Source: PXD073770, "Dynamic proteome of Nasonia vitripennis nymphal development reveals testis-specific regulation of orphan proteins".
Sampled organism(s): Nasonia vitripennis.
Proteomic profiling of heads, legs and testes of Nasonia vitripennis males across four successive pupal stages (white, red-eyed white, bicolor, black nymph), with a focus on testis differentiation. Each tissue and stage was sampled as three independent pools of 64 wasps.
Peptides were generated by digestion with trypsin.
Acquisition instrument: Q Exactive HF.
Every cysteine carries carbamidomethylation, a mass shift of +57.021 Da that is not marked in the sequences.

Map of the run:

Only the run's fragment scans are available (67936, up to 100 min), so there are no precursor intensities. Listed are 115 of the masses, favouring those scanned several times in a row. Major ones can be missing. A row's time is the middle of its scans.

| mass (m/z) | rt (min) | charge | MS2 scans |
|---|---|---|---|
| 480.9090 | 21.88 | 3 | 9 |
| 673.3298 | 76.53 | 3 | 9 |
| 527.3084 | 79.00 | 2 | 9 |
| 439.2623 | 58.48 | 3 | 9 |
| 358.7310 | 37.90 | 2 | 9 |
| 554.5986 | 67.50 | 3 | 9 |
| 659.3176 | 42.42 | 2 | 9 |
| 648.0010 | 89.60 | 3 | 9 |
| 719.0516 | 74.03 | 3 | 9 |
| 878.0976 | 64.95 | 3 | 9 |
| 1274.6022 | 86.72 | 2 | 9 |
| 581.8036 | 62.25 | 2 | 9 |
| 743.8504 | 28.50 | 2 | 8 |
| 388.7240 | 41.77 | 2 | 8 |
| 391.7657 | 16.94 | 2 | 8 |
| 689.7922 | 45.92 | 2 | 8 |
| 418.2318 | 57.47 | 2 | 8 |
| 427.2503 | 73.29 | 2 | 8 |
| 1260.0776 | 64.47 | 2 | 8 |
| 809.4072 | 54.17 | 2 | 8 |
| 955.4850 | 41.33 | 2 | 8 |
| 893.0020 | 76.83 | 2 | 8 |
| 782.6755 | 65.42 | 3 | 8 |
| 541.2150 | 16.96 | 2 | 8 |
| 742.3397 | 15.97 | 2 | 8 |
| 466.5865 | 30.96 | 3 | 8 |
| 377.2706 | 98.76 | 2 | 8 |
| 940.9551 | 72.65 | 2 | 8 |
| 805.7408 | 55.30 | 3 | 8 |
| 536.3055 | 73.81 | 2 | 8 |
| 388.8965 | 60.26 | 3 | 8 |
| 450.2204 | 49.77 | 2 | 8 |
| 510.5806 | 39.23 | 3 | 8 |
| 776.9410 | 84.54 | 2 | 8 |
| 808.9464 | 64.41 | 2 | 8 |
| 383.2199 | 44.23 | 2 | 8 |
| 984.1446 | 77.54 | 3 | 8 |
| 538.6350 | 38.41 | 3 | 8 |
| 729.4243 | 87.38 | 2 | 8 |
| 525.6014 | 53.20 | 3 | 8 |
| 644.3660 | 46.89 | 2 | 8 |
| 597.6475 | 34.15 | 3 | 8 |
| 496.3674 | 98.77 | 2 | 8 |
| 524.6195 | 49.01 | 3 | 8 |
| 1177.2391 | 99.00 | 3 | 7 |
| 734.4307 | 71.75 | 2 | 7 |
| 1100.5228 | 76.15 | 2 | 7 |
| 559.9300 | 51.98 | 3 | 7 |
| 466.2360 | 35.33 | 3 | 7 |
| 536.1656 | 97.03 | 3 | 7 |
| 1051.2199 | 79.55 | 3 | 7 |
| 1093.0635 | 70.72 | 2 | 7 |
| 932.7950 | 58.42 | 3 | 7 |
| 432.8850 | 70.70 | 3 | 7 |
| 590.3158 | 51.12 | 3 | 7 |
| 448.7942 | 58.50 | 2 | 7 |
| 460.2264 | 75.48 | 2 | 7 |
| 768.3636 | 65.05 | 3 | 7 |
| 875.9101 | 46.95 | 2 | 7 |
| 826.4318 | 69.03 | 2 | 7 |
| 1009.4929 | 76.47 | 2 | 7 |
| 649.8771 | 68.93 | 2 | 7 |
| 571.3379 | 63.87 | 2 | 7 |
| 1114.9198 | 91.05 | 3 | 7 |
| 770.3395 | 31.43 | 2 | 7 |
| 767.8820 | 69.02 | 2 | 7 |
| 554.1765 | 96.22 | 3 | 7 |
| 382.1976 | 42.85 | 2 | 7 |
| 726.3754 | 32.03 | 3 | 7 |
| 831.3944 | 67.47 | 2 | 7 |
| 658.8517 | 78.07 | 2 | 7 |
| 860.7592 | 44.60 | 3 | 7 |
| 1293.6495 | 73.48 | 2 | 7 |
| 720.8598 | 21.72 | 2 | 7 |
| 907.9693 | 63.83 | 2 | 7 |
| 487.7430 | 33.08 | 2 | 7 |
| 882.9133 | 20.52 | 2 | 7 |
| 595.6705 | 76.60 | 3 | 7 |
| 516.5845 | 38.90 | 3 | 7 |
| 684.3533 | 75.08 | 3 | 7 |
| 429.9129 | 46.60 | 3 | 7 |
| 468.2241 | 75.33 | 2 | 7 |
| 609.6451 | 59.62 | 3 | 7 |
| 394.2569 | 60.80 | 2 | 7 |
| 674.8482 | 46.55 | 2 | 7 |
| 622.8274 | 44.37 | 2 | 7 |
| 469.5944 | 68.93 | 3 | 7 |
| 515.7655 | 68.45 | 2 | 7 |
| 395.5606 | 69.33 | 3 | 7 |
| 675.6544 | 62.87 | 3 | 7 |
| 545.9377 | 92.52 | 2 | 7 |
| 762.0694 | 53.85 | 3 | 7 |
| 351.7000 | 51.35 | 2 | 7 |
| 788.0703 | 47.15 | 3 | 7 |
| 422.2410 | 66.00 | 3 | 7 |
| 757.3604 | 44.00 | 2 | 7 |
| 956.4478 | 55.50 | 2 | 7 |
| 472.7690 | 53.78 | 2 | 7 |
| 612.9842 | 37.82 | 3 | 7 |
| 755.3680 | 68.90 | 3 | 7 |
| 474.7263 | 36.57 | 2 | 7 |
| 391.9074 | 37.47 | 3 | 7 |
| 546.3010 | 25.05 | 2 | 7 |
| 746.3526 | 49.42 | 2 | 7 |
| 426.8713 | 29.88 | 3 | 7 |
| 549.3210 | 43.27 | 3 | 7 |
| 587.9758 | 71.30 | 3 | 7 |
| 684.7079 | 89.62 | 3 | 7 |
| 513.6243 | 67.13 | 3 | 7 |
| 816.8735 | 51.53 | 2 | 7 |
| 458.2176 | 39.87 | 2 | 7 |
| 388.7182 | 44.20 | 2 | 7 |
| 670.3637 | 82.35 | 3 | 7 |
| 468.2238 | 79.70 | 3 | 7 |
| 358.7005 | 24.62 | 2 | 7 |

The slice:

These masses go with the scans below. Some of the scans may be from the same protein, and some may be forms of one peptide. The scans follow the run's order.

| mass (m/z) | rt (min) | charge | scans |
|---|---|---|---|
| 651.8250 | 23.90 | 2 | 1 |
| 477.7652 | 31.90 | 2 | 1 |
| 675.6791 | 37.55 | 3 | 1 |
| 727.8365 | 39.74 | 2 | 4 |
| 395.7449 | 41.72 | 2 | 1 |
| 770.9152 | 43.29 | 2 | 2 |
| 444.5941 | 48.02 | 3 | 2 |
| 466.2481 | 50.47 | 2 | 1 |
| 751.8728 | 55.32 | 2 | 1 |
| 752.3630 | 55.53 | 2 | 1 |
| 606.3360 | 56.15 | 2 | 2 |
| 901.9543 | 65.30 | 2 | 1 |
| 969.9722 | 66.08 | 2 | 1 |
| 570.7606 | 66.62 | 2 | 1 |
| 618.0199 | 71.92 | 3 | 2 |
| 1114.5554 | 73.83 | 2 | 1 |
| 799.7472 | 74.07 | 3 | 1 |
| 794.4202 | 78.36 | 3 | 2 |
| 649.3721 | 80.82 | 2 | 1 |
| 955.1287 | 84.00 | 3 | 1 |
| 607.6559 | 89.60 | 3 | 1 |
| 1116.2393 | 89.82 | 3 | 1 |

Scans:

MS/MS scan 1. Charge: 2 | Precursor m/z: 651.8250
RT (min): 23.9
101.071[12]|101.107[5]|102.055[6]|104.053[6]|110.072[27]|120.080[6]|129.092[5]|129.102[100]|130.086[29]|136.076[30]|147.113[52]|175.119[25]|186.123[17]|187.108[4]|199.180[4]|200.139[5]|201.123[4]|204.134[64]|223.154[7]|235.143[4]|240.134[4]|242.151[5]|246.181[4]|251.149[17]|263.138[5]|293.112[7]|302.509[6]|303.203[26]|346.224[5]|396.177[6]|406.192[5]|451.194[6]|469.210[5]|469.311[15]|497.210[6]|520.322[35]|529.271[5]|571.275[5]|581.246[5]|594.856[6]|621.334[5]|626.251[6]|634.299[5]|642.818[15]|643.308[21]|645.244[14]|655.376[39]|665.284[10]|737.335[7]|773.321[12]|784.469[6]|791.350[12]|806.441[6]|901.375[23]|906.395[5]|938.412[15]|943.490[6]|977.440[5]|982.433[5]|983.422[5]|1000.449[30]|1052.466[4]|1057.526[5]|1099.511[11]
Match: SGTNHEFQVVGK
Estimated probability: 99%
Matched peaks: Imm-Q at 101.071, Imm-K at 101.107, Imm-E at 102.055, Imm-H at 110.072, Imm-F at 120.080, y1-H2O+ at 129.102, y1-NH3+ at 130.086, y1+ at 147.113, y2-H2O+ at 186.123, y2-NH3+ at 187.108, y2+ at 204.134, y3+ at 303.203, b8++ at 451.194, b5+ at 497.210, y9++ at 529.271, b6+ at 626.251, precursor-H2O++ at 642.818, precursor-NH3++ at 643.308, b7+ at 773.321, y7+ at 806.441, b8+ at 901.375, y8+ at 943.490, b9-H2O+ at 982.433, b9-NH3+ at 983.422, b9+ at 1000.449, b10+ at 1099.511

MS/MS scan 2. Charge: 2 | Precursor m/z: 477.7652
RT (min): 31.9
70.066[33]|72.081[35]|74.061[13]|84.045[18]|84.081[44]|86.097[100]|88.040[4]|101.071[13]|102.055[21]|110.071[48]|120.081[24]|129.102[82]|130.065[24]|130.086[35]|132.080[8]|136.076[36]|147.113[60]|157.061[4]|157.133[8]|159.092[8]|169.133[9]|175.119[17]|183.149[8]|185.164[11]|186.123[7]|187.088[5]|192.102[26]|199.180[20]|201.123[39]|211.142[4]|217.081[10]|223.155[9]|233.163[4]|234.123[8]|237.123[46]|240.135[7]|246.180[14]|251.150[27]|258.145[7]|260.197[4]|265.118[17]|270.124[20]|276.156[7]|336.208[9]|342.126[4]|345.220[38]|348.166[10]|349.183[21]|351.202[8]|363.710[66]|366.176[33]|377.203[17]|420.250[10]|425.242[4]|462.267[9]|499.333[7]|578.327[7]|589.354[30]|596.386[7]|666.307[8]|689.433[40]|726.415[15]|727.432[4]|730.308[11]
Match: DLHLVTEK
Estimated probability: 99%
Matched peaks: Imm-V at 72.081, Imm-T at 74.061, Imm-E-H2O at 84.045, Imm-K-NH3 at 84.081, Imm-L/I at 86.097, a1+ at 88.040, Imm-E at 102.055, Imm-H at 110.071, y1-H2O+ at 129.102, y1-NH3+ at 130.086, y1+ at 147.113, a2+ at 201.123, int LH-CO at 223.155, b4++ at 240.135, int LH at 251.150, y2-H2O+ at 258.145, y2+ at 276.156, b3-H2O+ at 348.166, y6++ at 363.710, b3+ at 366.176, y3+ at 377.203, y7++ at 420.250, b5+ at 578.327, y5+ at 589.354, y6+ at 726.415

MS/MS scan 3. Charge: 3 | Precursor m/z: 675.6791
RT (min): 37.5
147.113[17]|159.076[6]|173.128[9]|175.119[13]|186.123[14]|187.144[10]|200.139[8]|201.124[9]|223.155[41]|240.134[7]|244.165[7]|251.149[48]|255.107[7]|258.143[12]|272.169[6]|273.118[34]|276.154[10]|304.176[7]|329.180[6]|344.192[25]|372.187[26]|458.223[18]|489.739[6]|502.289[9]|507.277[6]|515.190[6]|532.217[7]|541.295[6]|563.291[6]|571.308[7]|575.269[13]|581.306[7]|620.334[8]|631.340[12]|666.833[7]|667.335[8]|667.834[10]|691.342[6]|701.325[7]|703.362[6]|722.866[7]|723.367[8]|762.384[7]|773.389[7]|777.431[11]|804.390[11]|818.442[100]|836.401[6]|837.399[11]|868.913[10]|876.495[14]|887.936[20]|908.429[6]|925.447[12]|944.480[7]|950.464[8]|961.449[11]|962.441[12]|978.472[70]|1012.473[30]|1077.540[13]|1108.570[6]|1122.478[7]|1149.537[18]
Match: HLAATSPVVHSYAACAIEK
Estimated probability: 99%
Matched peaks: y1+ at 147.113, a2+ at 223.155, b2+ at 251.149, y2-H2O+ at 258.143, y2+ at 276.154, b3-H2O+ at 304.176, b10++ at 507.277, b6-H2O+ at 563.291, y10++ at 575.269, b6+ at 581.306, b13++ at 667.834, y6+ at 691.342, b14++ at 703.362, y13++ at 722.866, y13++ isotope at 723.367, y7+ at 762.384, b8+ at 777.431, b9+ at 876.495, y17++ at 887.936, y8-NH3+ at 908.429, y8+ at 925.447, y18++ at 944.480, y9+ at 1012.473, y10+ at 1149.537
Likely also present: ASNVCPTTQLMK/2 at m/z 675.33, with b2+ at 159.076, b3+ at 273.118, b4+ at 372.187, b5+ at 532.217, y7+ at 818.442, y8+ at 978.472, y9+ at 1077.540

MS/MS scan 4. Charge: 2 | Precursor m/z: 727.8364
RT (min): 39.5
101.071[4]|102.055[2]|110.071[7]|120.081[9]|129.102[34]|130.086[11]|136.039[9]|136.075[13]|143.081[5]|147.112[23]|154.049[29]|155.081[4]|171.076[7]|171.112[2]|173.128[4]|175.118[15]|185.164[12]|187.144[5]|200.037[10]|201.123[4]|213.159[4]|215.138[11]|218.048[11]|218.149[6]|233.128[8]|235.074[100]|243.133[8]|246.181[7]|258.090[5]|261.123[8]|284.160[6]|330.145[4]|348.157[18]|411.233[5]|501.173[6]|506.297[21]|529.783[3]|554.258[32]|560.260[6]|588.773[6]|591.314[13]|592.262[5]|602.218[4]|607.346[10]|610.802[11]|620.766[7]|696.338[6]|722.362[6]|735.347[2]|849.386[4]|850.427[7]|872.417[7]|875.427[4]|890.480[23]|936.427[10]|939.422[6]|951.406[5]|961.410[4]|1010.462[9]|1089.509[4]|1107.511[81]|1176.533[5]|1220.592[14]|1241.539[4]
Match: SM[Oxidation]LPCQDTPYVK
Estimated probability: 99%
Matched peaks: Imm-Q at 101.071, y1-H2O+ at 129.102, y1-NH3+ at 130.086, Imm-Y at 136.075, y1+ at 147.112, b2-CH4SO+ at 171.076, int PY-CO at 233.128, b2+ at 235.074, y2+ at 246.181, int PC at 258.090, int PY at 261.123, b3-CH4SO+ at 284.160, b3-H2O+ at 330.145, b3+ at 348.157, int PCQD at 501.173, y4+ at 506.297, y9++ at 554.258, int PCQDT at 602.218, y5+ at 607.346, y10++ at 610.802, y6+ at 722.362, y7+ at 850.427, y8+ at 1010.462, y9-H2O+ at 1089.509, y9+ at 1107.511, y10+ at 1220.592

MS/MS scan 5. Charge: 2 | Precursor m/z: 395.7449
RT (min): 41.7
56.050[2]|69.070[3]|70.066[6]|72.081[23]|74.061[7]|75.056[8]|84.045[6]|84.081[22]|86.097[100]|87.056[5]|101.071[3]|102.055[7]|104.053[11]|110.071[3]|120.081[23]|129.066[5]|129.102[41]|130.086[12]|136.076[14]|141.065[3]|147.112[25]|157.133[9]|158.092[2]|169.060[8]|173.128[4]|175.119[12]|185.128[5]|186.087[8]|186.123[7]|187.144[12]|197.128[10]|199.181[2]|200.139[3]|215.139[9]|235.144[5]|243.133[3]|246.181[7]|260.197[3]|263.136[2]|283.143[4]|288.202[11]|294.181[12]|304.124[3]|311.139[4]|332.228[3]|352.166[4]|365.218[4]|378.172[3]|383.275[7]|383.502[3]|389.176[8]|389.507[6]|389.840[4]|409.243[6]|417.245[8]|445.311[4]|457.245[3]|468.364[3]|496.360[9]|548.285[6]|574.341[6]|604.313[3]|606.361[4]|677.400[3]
Match: IAGAIAFK
Estimated probability: 98%
Matched peaks: Imm-K-NH3 at 84.081, Imm-L/I at 86.097, Imm-F at 120.081, y1-H2O+ at 129.102, y1-NH3+ at 130.086, y1+ at 147.112, a2+ at 157.133, b2+ at 185.128, y2+ at 294.181, y3+ at 365.218, y6+ at 606.361, y7+ at 677.400

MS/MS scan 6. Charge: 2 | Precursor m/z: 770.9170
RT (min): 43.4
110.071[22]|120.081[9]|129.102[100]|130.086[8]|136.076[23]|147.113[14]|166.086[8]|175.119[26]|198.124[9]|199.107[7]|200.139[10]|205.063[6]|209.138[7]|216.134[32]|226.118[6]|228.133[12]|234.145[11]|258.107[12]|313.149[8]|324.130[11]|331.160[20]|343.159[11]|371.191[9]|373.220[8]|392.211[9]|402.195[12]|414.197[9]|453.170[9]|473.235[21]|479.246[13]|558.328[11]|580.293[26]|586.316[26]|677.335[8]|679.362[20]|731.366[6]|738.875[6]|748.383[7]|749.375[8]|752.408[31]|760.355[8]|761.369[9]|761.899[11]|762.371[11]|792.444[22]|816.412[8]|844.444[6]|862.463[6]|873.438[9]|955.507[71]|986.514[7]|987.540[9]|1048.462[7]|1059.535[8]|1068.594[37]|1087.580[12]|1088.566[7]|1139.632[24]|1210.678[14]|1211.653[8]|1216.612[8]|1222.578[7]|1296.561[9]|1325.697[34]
Match: SKDAAIYLVTSSASK
Estimated probability: 99%
Matched peaks: y1-H2O+ at 129.102, y1-NH3+ at 130.086, Imm-Y at 136.076, y1+ at 147.113, b2-H2O+ at 198.124, b2-NH3+ at 199.107, b2+ at 216.134, y2+ at 234.145, int DAA at 258.107, b3-H2O+ at 313.149, b3+ at 331.160, int DAAI at 371.191, y4+ at 392.211, b4+ at 402.195, b5+ at 473.235, y5+ at 479.246, y6+ at 580.293, b6+ at 586.316, y7+ at 679.362, b7-H2O+ at 731.366, b7+ at 749.375, precursor-H2O++ at 761.899, y8+ at 792.444, b8-H2O+ at 844.444, b8+ at 862.463, y9+ at 955.507, y10+ at 1068.594, y11+ at 1139.632, y12+ at 1210.678, y13+ at 1325.697
Likely also present: DAHETLLNNEIDR/2 at m/z 770.37, with y1+ at 175.119, b3+ at 324.130, b4+ at 453.170, y6+ at 760.355, y7+ at 873.438, y9+ at 1087.580, y10+ at 1216.612

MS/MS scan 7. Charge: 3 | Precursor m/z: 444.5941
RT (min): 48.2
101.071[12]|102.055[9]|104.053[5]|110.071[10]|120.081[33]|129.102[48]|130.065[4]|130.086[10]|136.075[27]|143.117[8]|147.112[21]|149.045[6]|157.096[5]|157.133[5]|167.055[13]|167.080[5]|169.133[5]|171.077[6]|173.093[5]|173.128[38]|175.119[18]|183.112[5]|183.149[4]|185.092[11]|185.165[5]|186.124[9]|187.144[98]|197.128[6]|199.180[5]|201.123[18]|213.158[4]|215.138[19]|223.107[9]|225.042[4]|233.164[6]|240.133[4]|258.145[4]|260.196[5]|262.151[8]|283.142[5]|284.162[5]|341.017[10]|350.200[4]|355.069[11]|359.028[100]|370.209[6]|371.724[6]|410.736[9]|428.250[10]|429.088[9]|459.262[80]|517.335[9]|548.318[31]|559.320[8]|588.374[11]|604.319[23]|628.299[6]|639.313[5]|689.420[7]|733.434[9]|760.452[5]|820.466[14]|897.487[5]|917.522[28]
Match: TLSLPSGKPYLR
Estimated probability: 99%
Matched peaks: Imm-Y at 136.075, y1+ at 175.119, a2+ at 187.144, b2-H2O+ at 197.128, b2+ at 215.138, b3-H2O+ at 284.162, int PSGK at 370.209, y7++ at 410.736, y8++ at 459.262, y4+ at 548.318, y10++ at 559.320, y6+ at 733.434, y7+ at 820.466, y8+ at 917.522

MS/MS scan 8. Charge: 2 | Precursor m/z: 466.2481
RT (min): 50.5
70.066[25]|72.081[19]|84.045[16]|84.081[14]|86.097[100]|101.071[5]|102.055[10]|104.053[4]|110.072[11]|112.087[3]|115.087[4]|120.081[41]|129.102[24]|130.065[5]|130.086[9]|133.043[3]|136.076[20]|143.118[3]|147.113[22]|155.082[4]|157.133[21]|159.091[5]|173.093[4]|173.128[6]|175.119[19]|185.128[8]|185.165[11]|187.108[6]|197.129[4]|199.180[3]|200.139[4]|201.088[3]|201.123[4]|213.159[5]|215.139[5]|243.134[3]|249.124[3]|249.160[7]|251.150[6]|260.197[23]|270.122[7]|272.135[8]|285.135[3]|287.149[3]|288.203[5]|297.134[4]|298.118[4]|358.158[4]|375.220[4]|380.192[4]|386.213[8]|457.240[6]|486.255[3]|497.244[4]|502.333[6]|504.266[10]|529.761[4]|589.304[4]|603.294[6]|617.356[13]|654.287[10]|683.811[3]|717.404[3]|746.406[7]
Match: QWIEDIK
Estimated probability: 99%
Matched peaks: Imm-E-H2O at 84.045, Imm-K-NH3 at 84.081, Imm-L/I at 86.097, a1+ at 101.071, Imm-E at 102.055, y1-H2O+ at 129.102, y1-NH3+ at 130.086, y1+ at 147.113, Imm-W at 159.091, y2+ at 260.197, a2+ at 287.149, b2-H2O+ at 297.134, b2-NH3+ at 298.118, int IED at 358.158, y3+ at 375.220, precursor-H2O++ at 457.240, y4-H2O+ at 486.255, y4+ at 504.266, y5+ at 617.356, b5-H2O+ at 654.287

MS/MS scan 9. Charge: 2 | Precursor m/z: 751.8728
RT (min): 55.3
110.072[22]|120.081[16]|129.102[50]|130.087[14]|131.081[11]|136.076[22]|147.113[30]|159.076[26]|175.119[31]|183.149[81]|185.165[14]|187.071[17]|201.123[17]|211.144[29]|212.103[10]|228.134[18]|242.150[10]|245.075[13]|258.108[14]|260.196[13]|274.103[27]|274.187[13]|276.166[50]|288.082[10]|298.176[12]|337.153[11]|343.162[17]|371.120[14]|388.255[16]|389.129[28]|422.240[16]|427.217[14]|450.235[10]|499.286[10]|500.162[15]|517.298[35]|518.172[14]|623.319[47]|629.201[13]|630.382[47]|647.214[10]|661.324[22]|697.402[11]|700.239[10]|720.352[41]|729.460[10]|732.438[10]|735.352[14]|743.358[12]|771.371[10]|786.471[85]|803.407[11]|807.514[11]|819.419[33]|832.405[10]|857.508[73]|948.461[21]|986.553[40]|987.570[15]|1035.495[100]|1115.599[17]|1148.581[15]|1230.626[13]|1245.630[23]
Match: EGAPISEVSELDTR
Estimated probability: 99%
Matched peaks: a2+ at 159.076, y1+ at 175.119, b2+ at 187.071, b3+ at 258.108, y2+ at 276.166, int PIS at 298.176, b4-H2O+ at 337.153, int PISE at 427.217, b5-H2O+ at 450.235, y11++ at 623.319, y6+ at 720.352, precursor-NH3++ at 743.358, y7+ at 819.419, y8+ at 948.461, y9+ at 1035.495, y10+ at 1148.581, y11+ at 1245.630
Likely also present: TGDDEEAGVIEQLK/2 at m/z 752.36, with y1+ at 147.113, y2+ at 260.196, b3+ at 274.103, y3+ at 388.255, b4+ at 389.129, y4+ at 517.298, b5+ at 518.172, y5+ at 630.382, b6+ at 647.214, y7+ at 786.471, y8+ at 857.508, y9+ at 986.553, y10+ at 1115.599, y11+ at 1230.626

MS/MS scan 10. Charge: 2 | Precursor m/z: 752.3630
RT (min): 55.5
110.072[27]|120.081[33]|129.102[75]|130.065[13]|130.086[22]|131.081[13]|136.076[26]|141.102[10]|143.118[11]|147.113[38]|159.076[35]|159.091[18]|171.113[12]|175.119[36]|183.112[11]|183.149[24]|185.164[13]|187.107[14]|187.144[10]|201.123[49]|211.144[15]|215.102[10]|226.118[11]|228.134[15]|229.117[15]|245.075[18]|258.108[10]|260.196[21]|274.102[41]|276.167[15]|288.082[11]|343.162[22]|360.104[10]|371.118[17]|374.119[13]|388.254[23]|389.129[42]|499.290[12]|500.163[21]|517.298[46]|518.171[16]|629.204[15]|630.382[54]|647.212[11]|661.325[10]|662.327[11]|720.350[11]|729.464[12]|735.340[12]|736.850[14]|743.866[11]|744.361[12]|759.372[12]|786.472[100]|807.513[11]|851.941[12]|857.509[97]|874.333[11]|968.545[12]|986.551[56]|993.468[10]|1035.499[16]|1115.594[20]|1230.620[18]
Match: TGDDEEAGVIEQLK
Estimated probability: 99%
Matched peaks: y1-H2O+ at 129.102, y1-NH3+ at 130.086, a2+ at 131.081, y1+ at 147.113, b2+ at 159.076, int AGV at 228.134, int DE at 245.075, int EQ at 258.108, y2+ at 260.196, b3+ at 274.102, int GDD at 288.082, int DDE at 360.104, b4-H2O+ at 371.118, int DEE at 374.119, y3+ at 388.254, b4+ at 389.129, y4-H2O+ at 499.290, b5-H2O+ at 500.163, y4+ at 517.298, b5+ at 518.171, b6-H2O+ at 629.204, y5+ at 630.382, b6+ at 647.212, y7+ at 786.472, y8+ at 857.509, b9+ at 874.333, y9-H2O+ at 968.545, y9+ at 986.551, y10+ at 1115.594, y11+ at 1230.620

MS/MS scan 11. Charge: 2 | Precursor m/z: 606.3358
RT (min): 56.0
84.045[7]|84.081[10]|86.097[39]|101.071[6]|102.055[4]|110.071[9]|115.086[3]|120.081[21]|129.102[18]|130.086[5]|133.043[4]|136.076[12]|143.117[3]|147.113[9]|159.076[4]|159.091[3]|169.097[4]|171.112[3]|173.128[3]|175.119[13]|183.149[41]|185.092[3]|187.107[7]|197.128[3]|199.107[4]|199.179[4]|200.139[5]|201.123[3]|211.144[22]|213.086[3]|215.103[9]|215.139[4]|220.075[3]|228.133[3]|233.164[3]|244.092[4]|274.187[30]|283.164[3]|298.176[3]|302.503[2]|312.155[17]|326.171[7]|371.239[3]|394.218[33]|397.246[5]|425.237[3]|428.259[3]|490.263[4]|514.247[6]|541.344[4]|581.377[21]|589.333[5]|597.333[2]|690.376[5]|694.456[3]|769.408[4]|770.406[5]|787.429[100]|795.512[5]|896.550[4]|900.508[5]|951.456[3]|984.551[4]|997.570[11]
Match: VDPLPTVTDVR
Estimated probability: 99%
Matched peaks: Imm-L/I at 86.097, int PT-CO at 171.112, int TV-CO at 173.128, y1+ at 175.119, int PL-CO at 183.149, int DP-CO at 185.092, a2+ at 187.107, int PT at 199.107, int TV at 201.123, int PL at 211.144, int DP at 213.086, b2+ at 215.103, y2+ at 274.187, int PTV at 298.176, b3+ at 312.155, int DPL at 326.171, y7++ at 394.218, a4+ at 397.246, b4+ at 425.237, y4+ at 490.263, int PTVTD at 514.247, y5+ at 589.333, precursor-H2O++ at 597.333, y6+ at 690.376, y7-H2O+ at 769.408, y7-NH3+ at 770.406, y7+ at 787.429, y8+ at 900.508, y9+ at 997.570
Likely also present: GEGATTIPLPVR/2 at m/z 605.84, with b3+ at 244.092, y3+ at 371.239, y5+ at 581.377, y6+ at 694.456, y7+ at 795.512, y8+ at 896.550

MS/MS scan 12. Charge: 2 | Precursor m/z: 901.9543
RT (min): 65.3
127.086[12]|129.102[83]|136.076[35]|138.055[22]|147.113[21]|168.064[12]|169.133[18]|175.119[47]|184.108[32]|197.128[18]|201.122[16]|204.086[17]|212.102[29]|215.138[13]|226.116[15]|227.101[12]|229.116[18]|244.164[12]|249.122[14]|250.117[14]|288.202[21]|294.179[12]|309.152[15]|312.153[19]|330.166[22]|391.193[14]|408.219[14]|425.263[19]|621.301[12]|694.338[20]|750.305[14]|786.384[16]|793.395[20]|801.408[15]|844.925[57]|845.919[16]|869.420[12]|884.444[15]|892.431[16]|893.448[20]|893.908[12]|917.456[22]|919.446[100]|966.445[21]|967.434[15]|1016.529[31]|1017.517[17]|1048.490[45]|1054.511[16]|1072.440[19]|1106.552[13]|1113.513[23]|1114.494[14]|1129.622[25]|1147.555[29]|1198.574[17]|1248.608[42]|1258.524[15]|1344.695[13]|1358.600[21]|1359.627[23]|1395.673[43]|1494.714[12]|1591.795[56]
Match: NPPVFTVEPQPMYQR
Estimated probability: 90%
Matched peaks: Imm-Y at 136.076, int PV-CO at 169.133, y1+ at 175.119, a2+ at 184.108, int PV at 197.128, int TV at 201.122, b2+ at 212.102, int PQ at 226.116, int EP at 227.101, int VE at 229.116, int FT at 249.122, int PPV at 294.179, b3+ at 309.152, int TVE-H2O at 312.153, int TVE at 330.166, b4-NH3+ at 391.193, b4+ at 408.219, y5+ at 694.338, y14++ at 844.925, b8+ at 884.444, precursor-NH3++ at 893.448, y7+ at 919.446, y8+ at 1048.490, y9+ at 1147.555, y10+ at 1248.608, y11+ at 1395.673, y13+ at 1591.795

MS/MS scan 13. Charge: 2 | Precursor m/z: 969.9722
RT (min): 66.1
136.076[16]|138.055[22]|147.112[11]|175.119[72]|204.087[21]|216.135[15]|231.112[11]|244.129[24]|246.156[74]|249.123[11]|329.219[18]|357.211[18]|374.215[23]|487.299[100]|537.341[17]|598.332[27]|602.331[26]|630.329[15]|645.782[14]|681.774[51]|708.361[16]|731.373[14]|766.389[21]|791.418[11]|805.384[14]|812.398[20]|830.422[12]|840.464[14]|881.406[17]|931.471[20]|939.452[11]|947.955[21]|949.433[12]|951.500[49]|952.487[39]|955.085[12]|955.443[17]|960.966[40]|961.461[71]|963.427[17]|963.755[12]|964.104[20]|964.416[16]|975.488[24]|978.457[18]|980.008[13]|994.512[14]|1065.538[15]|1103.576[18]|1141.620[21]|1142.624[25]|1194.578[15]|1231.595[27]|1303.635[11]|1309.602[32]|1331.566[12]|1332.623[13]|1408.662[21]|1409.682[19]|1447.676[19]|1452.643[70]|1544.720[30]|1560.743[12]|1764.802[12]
Match: WESKVDEALDFATSQGR
Estimated probability: 90%
Matched peaks: y1+ at 175.119, a5+ at 602.331, b5+ at 630.329, y7+ at 766.389, y15++ at 812.398, y8+ at 881.406, precursor-H2O++ at 960.966, precursor-NH3++ at 961.461, y9+ at 994.512, y10+ at 1065.538, y11+ at 1194.578, y12+ at 1309.602, y13+ at 1408.662, b16+ at 1764.802

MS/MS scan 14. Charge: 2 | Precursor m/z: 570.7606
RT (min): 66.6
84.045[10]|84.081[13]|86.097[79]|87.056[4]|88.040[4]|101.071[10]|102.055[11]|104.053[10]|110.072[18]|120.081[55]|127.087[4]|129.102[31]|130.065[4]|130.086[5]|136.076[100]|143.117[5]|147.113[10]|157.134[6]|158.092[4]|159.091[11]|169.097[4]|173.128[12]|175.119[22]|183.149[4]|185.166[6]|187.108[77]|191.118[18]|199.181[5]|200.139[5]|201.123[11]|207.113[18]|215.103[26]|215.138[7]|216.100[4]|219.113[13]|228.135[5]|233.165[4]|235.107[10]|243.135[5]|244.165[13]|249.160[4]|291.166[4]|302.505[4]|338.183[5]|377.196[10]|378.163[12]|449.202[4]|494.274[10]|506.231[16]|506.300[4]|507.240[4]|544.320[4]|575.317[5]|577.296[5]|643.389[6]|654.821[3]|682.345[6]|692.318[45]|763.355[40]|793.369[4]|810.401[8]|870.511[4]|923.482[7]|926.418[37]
Match: DVYAWEAMR
Estimated probability: 99%
Matched peaks: Imm-E-H2O at 84.045, a1+ at 88.040, Imm-E at 102.055, Imm-M at 104.053, Imm-Y at 136.076, y1-NH3+ at 158.092, Imm-W at 159.091, y1+ at 175.119, a2+ at 187.108, int YA-CO at 207.113, b2+ at 215.103, int YA at 235.107, y3+ at 377.196, b3+ at 378.163, b4+ at 449.202, y5+ at 692.318, y6+ at 763.355, y7+ at 926.418
Likely also present: AFLQDLYSGK/2 at m/z 571.30, with y1+ at 147.113, b2+ at 219.113, y3+ at 291.166, y6+ at 682.345, y7+ at 810.401, y8+ at 923.482

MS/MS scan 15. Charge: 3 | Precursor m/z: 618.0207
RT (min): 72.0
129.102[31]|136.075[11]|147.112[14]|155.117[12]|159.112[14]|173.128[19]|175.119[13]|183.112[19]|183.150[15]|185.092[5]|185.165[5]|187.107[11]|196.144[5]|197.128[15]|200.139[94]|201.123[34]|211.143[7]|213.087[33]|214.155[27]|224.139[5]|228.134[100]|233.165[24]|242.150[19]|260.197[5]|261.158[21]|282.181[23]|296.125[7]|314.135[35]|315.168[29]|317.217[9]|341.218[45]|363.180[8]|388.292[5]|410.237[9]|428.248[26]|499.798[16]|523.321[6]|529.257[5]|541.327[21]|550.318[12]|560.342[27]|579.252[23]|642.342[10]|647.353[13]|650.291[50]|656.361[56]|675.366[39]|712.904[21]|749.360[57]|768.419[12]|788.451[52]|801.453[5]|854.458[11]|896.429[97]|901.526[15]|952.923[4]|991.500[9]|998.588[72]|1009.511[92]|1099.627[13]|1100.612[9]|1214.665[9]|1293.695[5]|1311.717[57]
Match: no reliable match

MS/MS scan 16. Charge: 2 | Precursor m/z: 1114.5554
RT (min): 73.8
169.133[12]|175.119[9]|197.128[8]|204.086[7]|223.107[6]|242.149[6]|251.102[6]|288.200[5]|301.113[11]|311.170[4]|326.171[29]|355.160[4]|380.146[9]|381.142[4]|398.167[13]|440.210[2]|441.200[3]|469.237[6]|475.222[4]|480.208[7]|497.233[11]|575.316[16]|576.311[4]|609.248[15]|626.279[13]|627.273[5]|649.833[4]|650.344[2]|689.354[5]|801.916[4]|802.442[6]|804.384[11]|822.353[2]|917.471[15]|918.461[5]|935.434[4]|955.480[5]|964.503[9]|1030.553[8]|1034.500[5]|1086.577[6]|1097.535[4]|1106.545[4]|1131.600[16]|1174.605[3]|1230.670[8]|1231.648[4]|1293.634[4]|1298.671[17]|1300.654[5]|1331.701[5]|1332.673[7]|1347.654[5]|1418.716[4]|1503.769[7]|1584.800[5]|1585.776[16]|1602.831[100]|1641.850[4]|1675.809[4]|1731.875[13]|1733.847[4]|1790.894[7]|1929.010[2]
Match: DANPVEPSSTVTIINDGTELR
Estimated probability: 99%
Matched peaks: int PV-CO at 169.133, y1+ at 175.119, int PV at 197.128, y2+ at 288.200, b3+ at 301.113, int NPV at 311.170, int PVE at 326.171, b4-NH3+ at 381.142, b4+ at 398.167, a5+ at 469.237, b5-NH3+ at 480.208, b5+ at 497.233, y5+ at 575.316, b6-NH3+ at 609.248, b6+ at 626.279, y15++ at 801.916, y7+ at 804.384, y8+ at 917.471, y18++ at 964.503, y9+ at 1030.553, y10+ at 1131.600, y11+ at 1230.670, b13-H2O+ at 1293.634, y15+ at 1602.831, y16+ at 1731.875

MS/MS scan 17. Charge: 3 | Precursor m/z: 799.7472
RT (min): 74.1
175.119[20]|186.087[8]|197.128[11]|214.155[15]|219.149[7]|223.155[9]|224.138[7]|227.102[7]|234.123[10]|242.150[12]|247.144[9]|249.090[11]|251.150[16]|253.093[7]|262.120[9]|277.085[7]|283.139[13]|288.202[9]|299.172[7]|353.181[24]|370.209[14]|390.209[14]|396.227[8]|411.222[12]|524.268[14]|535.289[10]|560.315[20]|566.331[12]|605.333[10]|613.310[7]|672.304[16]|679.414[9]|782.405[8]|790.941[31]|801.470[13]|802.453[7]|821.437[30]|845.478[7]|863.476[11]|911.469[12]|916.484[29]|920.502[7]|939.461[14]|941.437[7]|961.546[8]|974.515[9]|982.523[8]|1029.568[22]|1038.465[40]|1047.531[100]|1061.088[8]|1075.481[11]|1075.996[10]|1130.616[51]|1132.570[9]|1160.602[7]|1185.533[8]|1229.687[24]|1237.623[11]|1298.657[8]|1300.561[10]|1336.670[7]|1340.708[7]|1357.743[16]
Match: M[Oxidation]EPGQLPGLLGQIPEPNANHLR
Estimated probability: 90%
Matched peaks: y1+ at 175.119, a2+ at 249.090, b2+ at 277.085, int PGQ at 283.139, y2+ at 288.202, int GQL at 299.172, y7++ at 411.222, y9++ at 524.268, int PGLLGQ at 566.331, b6+ at 672.304, y7+ at 821.437, y16++ at 863.476, a9+ at 911.469, b9+ at 939.461, y9+ at 1047.531, y20++ at 1061.088, b12+ at 1237.623

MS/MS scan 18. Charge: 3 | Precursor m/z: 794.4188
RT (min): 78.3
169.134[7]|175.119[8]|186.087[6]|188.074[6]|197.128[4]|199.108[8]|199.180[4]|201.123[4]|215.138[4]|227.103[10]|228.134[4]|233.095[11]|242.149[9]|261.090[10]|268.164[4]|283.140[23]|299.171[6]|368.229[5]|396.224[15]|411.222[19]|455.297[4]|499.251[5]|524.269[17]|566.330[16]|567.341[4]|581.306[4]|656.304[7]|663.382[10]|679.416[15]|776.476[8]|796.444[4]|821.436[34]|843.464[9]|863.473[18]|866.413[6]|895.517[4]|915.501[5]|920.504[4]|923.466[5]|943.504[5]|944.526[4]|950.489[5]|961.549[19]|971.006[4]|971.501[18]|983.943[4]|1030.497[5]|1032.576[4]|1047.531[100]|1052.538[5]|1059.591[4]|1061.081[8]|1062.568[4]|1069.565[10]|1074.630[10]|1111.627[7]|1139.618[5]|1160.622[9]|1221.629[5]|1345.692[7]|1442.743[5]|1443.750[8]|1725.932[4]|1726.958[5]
Relative to scan 17, the neutral mass is about 15.99 Da lighter. The peaks in common include scan 17's y1+, y7+, y7++, y9+, y9++, y16++ and y20++. Moved by the same mass: scan 17's b6+ to 656.304, b9+ to 923.466, b12+ to 1221.629.
Match: MEPGQLPGLLGQIPEPNANHLR
Estimated probability: 90%
Matched peaks: y1+ at 175.119, int GQ at 186.087, int EP-CO at 199.108, int EP at 227.103, a2+ at 233.095, int QL at 242.149, b2+ at 261.090, int LPG at 268.164, int PGQ at 283.140, int GQL at 299.171, int PGQL at 396.224, y7++ at 411.222, y9++ at 524.269, int PGLLGQ at 566.330, b6+ at 656.304, y7+ at 821.436, y16++ at 863.473, b9+ at 923.466, y9-NH3+ at 1030.497, y9+ at 1047.531, y20++ at 1061.081, y10+ at 1160.622, b12+ at 1221.629, y12+ at 1345.692, y16+ at 1725.932

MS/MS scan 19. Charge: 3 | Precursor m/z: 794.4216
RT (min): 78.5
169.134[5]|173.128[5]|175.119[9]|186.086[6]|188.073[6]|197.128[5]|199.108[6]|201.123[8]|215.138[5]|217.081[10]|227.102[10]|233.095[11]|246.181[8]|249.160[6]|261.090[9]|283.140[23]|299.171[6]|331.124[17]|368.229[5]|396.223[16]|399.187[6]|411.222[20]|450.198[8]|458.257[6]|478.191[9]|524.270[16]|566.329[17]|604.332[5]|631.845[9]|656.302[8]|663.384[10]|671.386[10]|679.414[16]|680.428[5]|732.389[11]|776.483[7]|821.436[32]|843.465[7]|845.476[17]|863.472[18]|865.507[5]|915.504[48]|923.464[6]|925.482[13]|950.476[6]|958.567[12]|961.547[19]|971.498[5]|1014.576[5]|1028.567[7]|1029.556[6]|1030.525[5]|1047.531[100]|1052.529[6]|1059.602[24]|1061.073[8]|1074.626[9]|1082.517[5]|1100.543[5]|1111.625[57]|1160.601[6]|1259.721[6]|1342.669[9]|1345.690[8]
Same precursor as scan 18 and at about the same time. Shared peaks include that scan's y1+, y7+, y7++, y9+, y9++, y12+, y16++ and y20++.
Match: MEPGQLPGLLGQIPEPNANHLR
Estimated probability: 90%
Matched peaks: y1+ at 175.119, a2+ at 233.095, b2+ at 261.090, int PGQ at 283.140, int GQL at 299.171, int PGQL at 396.223, y7++ at 411.222, y9++ at 524.270, int PGLLGQ at 566.329, b6+ at 656.302, y7+ at 821.436, y16++ at 863.472, b9+ at 923.464, y8+ at 950.476, y9+ at 1047.531, y20++ at 1061.073, y12+ at 1345.690

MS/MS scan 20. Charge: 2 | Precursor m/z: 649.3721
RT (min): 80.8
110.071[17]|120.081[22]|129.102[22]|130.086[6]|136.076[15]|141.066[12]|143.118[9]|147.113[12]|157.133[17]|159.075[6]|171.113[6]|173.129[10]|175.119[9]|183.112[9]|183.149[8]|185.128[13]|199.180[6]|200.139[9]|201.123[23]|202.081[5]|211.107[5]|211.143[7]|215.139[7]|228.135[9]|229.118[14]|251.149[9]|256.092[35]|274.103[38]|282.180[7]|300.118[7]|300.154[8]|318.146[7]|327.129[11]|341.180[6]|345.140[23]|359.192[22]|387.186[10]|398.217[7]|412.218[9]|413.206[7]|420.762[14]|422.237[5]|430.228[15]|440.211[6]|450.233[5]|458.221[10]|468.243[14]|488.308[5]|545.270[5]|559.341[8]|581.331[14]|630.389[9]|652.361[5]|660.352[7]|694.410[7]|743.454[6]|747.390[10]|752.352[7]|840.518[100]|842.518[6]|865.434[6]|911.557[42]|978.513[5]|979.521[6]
Match: GTDIAPLAADLLK
Estimated probability: 99%
Matched peaks: y1-H2O+ at 129.102, y1-NH3+ at 130.086, b2-H2O+ at 141.066, y1+ at 147.113, b2+ at 159.075, b3-H2O+ at 256.092, b3+ at 274.103, int IAP at 282.180, int DIA at 300.154, a4+ at 359.192, b4+ at 387.186, y8++ at 420.762, a5+ at 430.228, b5-H2O+ at 440.211, b5+ at 458.221, int PLAAD at 468.243, y4+ at 488.308, y5+ at 559.341, int PLAADL at 581.331, y6+ at 630.389, y7+ at 743.454, y8+ at 840.518, y9+ at 911.557

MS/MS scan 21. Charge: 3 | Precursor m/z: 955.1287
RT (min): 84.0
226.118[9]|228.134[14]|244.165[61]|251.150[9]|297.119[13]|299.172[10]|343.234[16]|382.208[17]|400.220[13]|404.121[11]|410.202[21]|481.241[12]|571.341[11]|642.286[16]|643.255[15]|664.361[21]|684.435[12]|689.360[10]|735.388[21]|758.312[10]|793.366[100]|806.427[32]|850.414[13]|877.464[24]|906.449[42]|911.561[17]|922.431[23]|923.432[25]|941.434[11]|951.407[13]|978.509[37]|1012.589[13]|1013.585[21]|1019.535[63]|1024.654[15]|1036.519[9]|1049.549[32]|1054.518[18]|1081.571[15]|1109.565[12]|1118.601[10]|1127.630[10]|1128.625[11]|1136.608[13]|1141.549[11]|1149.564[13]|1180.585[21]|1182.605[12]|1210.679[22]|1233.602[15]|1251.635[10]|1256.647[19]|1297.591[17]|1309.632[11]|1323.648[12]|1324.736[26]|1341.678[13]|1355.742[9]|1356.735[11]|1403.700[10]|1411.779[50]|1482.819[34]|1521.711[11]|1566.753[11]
Match: HIFEDPTTLSSICENVIIPNMEFR isolated at M+1
Estimated probability: 90%
Matched peaks: y3++ at 226.118, b2+ at 251.150, int CEN at 404.121, b5+ at 642.286, y6+ at 793.366, y7+ at 906.449, b16++ at 922.431, b8-H2O+ at 923.432, b8+ at 941.434, y8+ at 1019.535, b9+ at 1054.518, y9+ at 1118.601, b10+ at 1141.549, b12-H2O+ at 1323.648, b12+ at 1341.678, y12+ at 1521.711

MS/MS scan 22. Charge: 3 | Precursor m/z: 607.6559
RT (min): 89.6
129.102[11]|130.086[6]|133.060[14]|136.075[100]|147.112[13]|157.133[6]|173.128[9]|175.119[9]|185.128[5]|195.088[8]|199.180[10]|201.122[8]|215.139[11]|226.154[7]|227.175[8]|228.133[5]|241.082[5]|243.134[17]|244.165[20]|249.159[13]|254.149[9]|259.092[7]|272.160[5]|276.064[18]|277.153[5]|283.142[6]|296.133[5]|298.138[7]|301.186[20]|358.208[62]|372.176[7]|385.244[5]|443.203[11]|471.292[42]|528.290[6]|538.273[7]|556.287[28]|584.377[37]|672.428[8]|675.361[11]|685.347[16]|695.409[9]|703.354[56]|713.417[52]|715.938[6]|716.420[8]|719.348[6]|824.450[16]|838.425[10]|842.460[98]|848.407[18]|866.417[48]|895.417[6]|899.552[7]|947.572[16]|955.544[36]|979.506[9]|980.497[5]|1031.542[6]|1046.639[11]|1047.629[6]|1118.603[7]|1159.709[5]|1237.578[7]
Match: GHTFLFYLEELLGGPK
Estimated probability: 99%
Matched peaks: y1-H2O+ at 129.102, y1-NH3+ at 130.086, Imm-Y at 136.075, y1+ at 147.112, b2+ at 195.088, int LL-CO at 199.180, int LE-CO at 215.139, y2-H2O+ at 226.154, int LL at 227.175, int LGG at 228.133, int EE-H2O at 241.082, int LE at 243.134, y2+ at 244.165, int YL-CO at 249.159, int EE at 259.092, int YL at 277.153, b3+ at 296.133, y3+ at 301.186, y4+ at 358.208, int LEE at 372.176, b4+ at 443.203, y5+ at 471.292, a5+ at 528.290, b5-H2O+ at 538.273, b5+ at 556.287, y6+ at 584.377, a6+ at 675.361, b6-H2O+ at 685.347, y7-H2O+ at 695.409, b6+ at 703.354, y7+ at 713.417, y8-H2O+ at 824.450, a7+ at 838.425, y8+ at 842.460, b7-H2O+ at 848.407, b7+ at 866.417, y9+ at 955.544, b8+ at 979.506, y10+ at 1118.603, b10+ at 1237.578

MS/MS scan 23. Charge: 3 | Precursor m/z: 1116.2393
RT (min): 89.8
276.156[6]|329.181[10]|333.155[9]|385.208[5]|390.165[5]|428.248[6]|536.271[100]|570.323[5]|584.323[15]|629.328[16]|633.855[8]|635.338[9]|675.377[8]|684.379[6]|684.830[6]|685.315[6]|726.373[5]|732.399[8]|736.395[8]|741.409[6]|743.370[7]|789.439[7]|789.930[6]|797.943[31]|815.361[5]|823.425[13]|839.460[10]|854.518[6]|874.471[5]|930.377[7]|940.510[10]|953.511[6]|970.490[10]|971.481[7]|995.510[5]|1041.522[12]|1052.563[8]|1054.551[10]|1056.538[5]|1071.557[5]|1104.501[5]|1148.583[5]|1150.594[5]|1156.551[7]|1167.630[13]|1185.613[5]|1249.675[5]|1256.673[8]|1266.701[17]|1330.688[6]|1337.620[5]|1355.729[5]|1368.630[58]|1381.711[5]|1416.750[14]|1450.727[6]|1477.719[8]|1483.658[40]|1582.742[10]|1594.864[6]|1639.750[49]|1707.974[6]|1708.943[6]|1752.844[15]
Match: TLGDKNPLTNLVTNLIGVDPDDAFSTVPYEK
Estimated probability: 99%
Matched peaks: y2+ at 276.156, int LTN at 329.181, int IGVD at 385.208, int PYE at 390.165, int TNLV at 428.248, y4+ at 536.271, b11++ at 584.323, b6+ at 629.328, b12++ at 633.855, y5+ at 635.338, b13-H2O++ at 675.377, b13++ at 684.379, y12++ at 684.830, b7+ at 726.373, b14-H2O++ at 732.399, y6+ at 736.395, b14++ at 741.409, b15-NH3++ at 789.439, b15++ at 797.943, y7+ at 823.425, b8+ at 839.460, b17-NH3++ at 874.471, b9+ at 940.510, y8+ at 970.490, y9+ at 1041.522, b10+ at 1054.551, b11-NH3+ at 1150.594, y10+ at 1156.551, b11+ at 1167.630, b12-NH3+ at 1249.675, b12+ at 1266.701, y12+ at 1368.630, y13+ at 1483.658, y14+ at 1582.742, b15+ at 1594.864, y15+ at 1639.750, b16+ at 1707.974, y16+ at 1752.844

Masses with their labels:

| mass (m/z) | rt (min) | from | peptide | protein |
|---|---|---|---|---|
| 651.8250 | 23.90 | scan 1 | SGTNHEFQVVGK | Turtle (A0A7M7TCG8) |
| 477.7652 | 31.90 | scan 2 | DLHLVTEK | Leukotriene A(4) hydrolase (A0A7M7G9D0) |
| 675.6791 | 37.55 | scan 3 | HLAATSPVVHSYAACAIEK | Exportin-2 (A0A7M7G7W3) |
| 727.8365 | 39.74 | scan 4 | SM[Oxidation]LPCQDTPYVK | Leukotriene A(4) hydrolase (A0A7M7G9D0) |
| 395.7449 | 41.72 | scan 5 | IAGAIAFK | Exportin-2 (A0A7M7G7W3) |
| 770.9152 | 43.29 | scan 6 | SKDAAIYLVTSSASK | Exportin-2 (A0A7M7G7W3) |
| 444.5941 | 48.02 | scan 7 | TLSLPSGKPYLR | 1-Cys peroxiredoxin (A0A7M7H1T5) |
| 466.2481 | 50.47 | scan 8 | QWIEDIK | 1-Cys peroxiredoxin (A0A7M7H1T5) |
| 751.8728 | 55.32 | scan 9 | EGAPISEVSELDTR | Turtle (A0A7M7TCG8) |
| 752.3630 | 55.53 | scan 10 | TGDDEEAGVIEQLK | Exportin-2 (A0A7M7G7W3) |
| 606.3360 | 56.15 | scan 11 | VDPLPTVTDVR | Exportin-2 (A0A7M7G7W3) |
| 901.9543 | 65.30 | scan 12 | NPPVFTVEPQPMYQR | Turtle (A0A7M7TCG8) |
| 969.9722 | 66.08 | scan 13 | WESKVDEALDFATSQGR | Leukotriene A(4) hydrolase (A0A7M7G9D0) |
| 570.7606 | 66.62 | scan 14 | DVYAWEAMR | Leukotriene A(4) hydrolase (A0A7M7G9D0) |
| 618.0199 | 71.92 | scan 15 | unknown | - |
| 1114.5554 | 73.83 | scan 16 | DANPVEPSSTVTIINDGTELR | Turtle (A0A7M7TCG8) |
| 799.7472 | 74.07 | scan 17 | M[Oxidation]EPGQLPGLLGQIPEPNANHLR | Exportin-2 (A0A7M7G7W3) |
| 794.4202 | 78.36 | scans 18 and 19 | MEPGQLPGLLGQIPEPNANHLR | Exportin-2 (A0A7M7G7W3) |
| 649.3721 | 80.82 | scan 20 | GTDIAPLAADLLK | Exportin-2 (A0A7M7G7W3) |
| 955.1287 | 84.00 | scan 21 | HIFEDPTTLSSICENVIIPNMEFR isolated at M+1 | Exportin-2 (A0A7M7G7W3) |
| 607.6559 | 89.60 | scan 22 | GHTFLFYLEELLGGPK | Leukotriene A(4) hydrolase (A0A7M7G9D0) |
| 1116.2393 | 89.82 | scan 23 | TLGDKNPLTNLVTNLIGVDPDDAFSTVPYEK | Leukotriene A(4) hydrolase (A0A7M7G9D0) |

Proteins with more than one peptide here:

- Scans 1, 9, 12 and 16: 4 peptides of Turtle (A0A7M7TCG8). These scans cover residues 327-347, 419-432, 571-585 and 732-743 of its 1420 residues.
- Scans 2, 4, 13, 14, 22 and 23: 6 peptides of Leukotriene A(4) hydrolase (A0A7M7G9D0). These scans cover residues 185-196, 396-442, 587-603, 613-621 and 646-653 of its 656 residues.
- Scans 3, 5, 6, 10, 11, 17, 18, 19, 20 and 21: 8 peptides of Exportin-2 (100123062, A0A7M7G7W3). These scans cover residues 61-68, 256-269, 333-356, 427-441, 511-529, 544-556, 915-925 and 935-956 of its 967 residues.
- Scans 7 and 8: 2 peptides of 1-Cys peroxiredoxin (100117827, A0A7M7H1T5). These scans cover residues 78-84 and 204-215 of its 223 residues.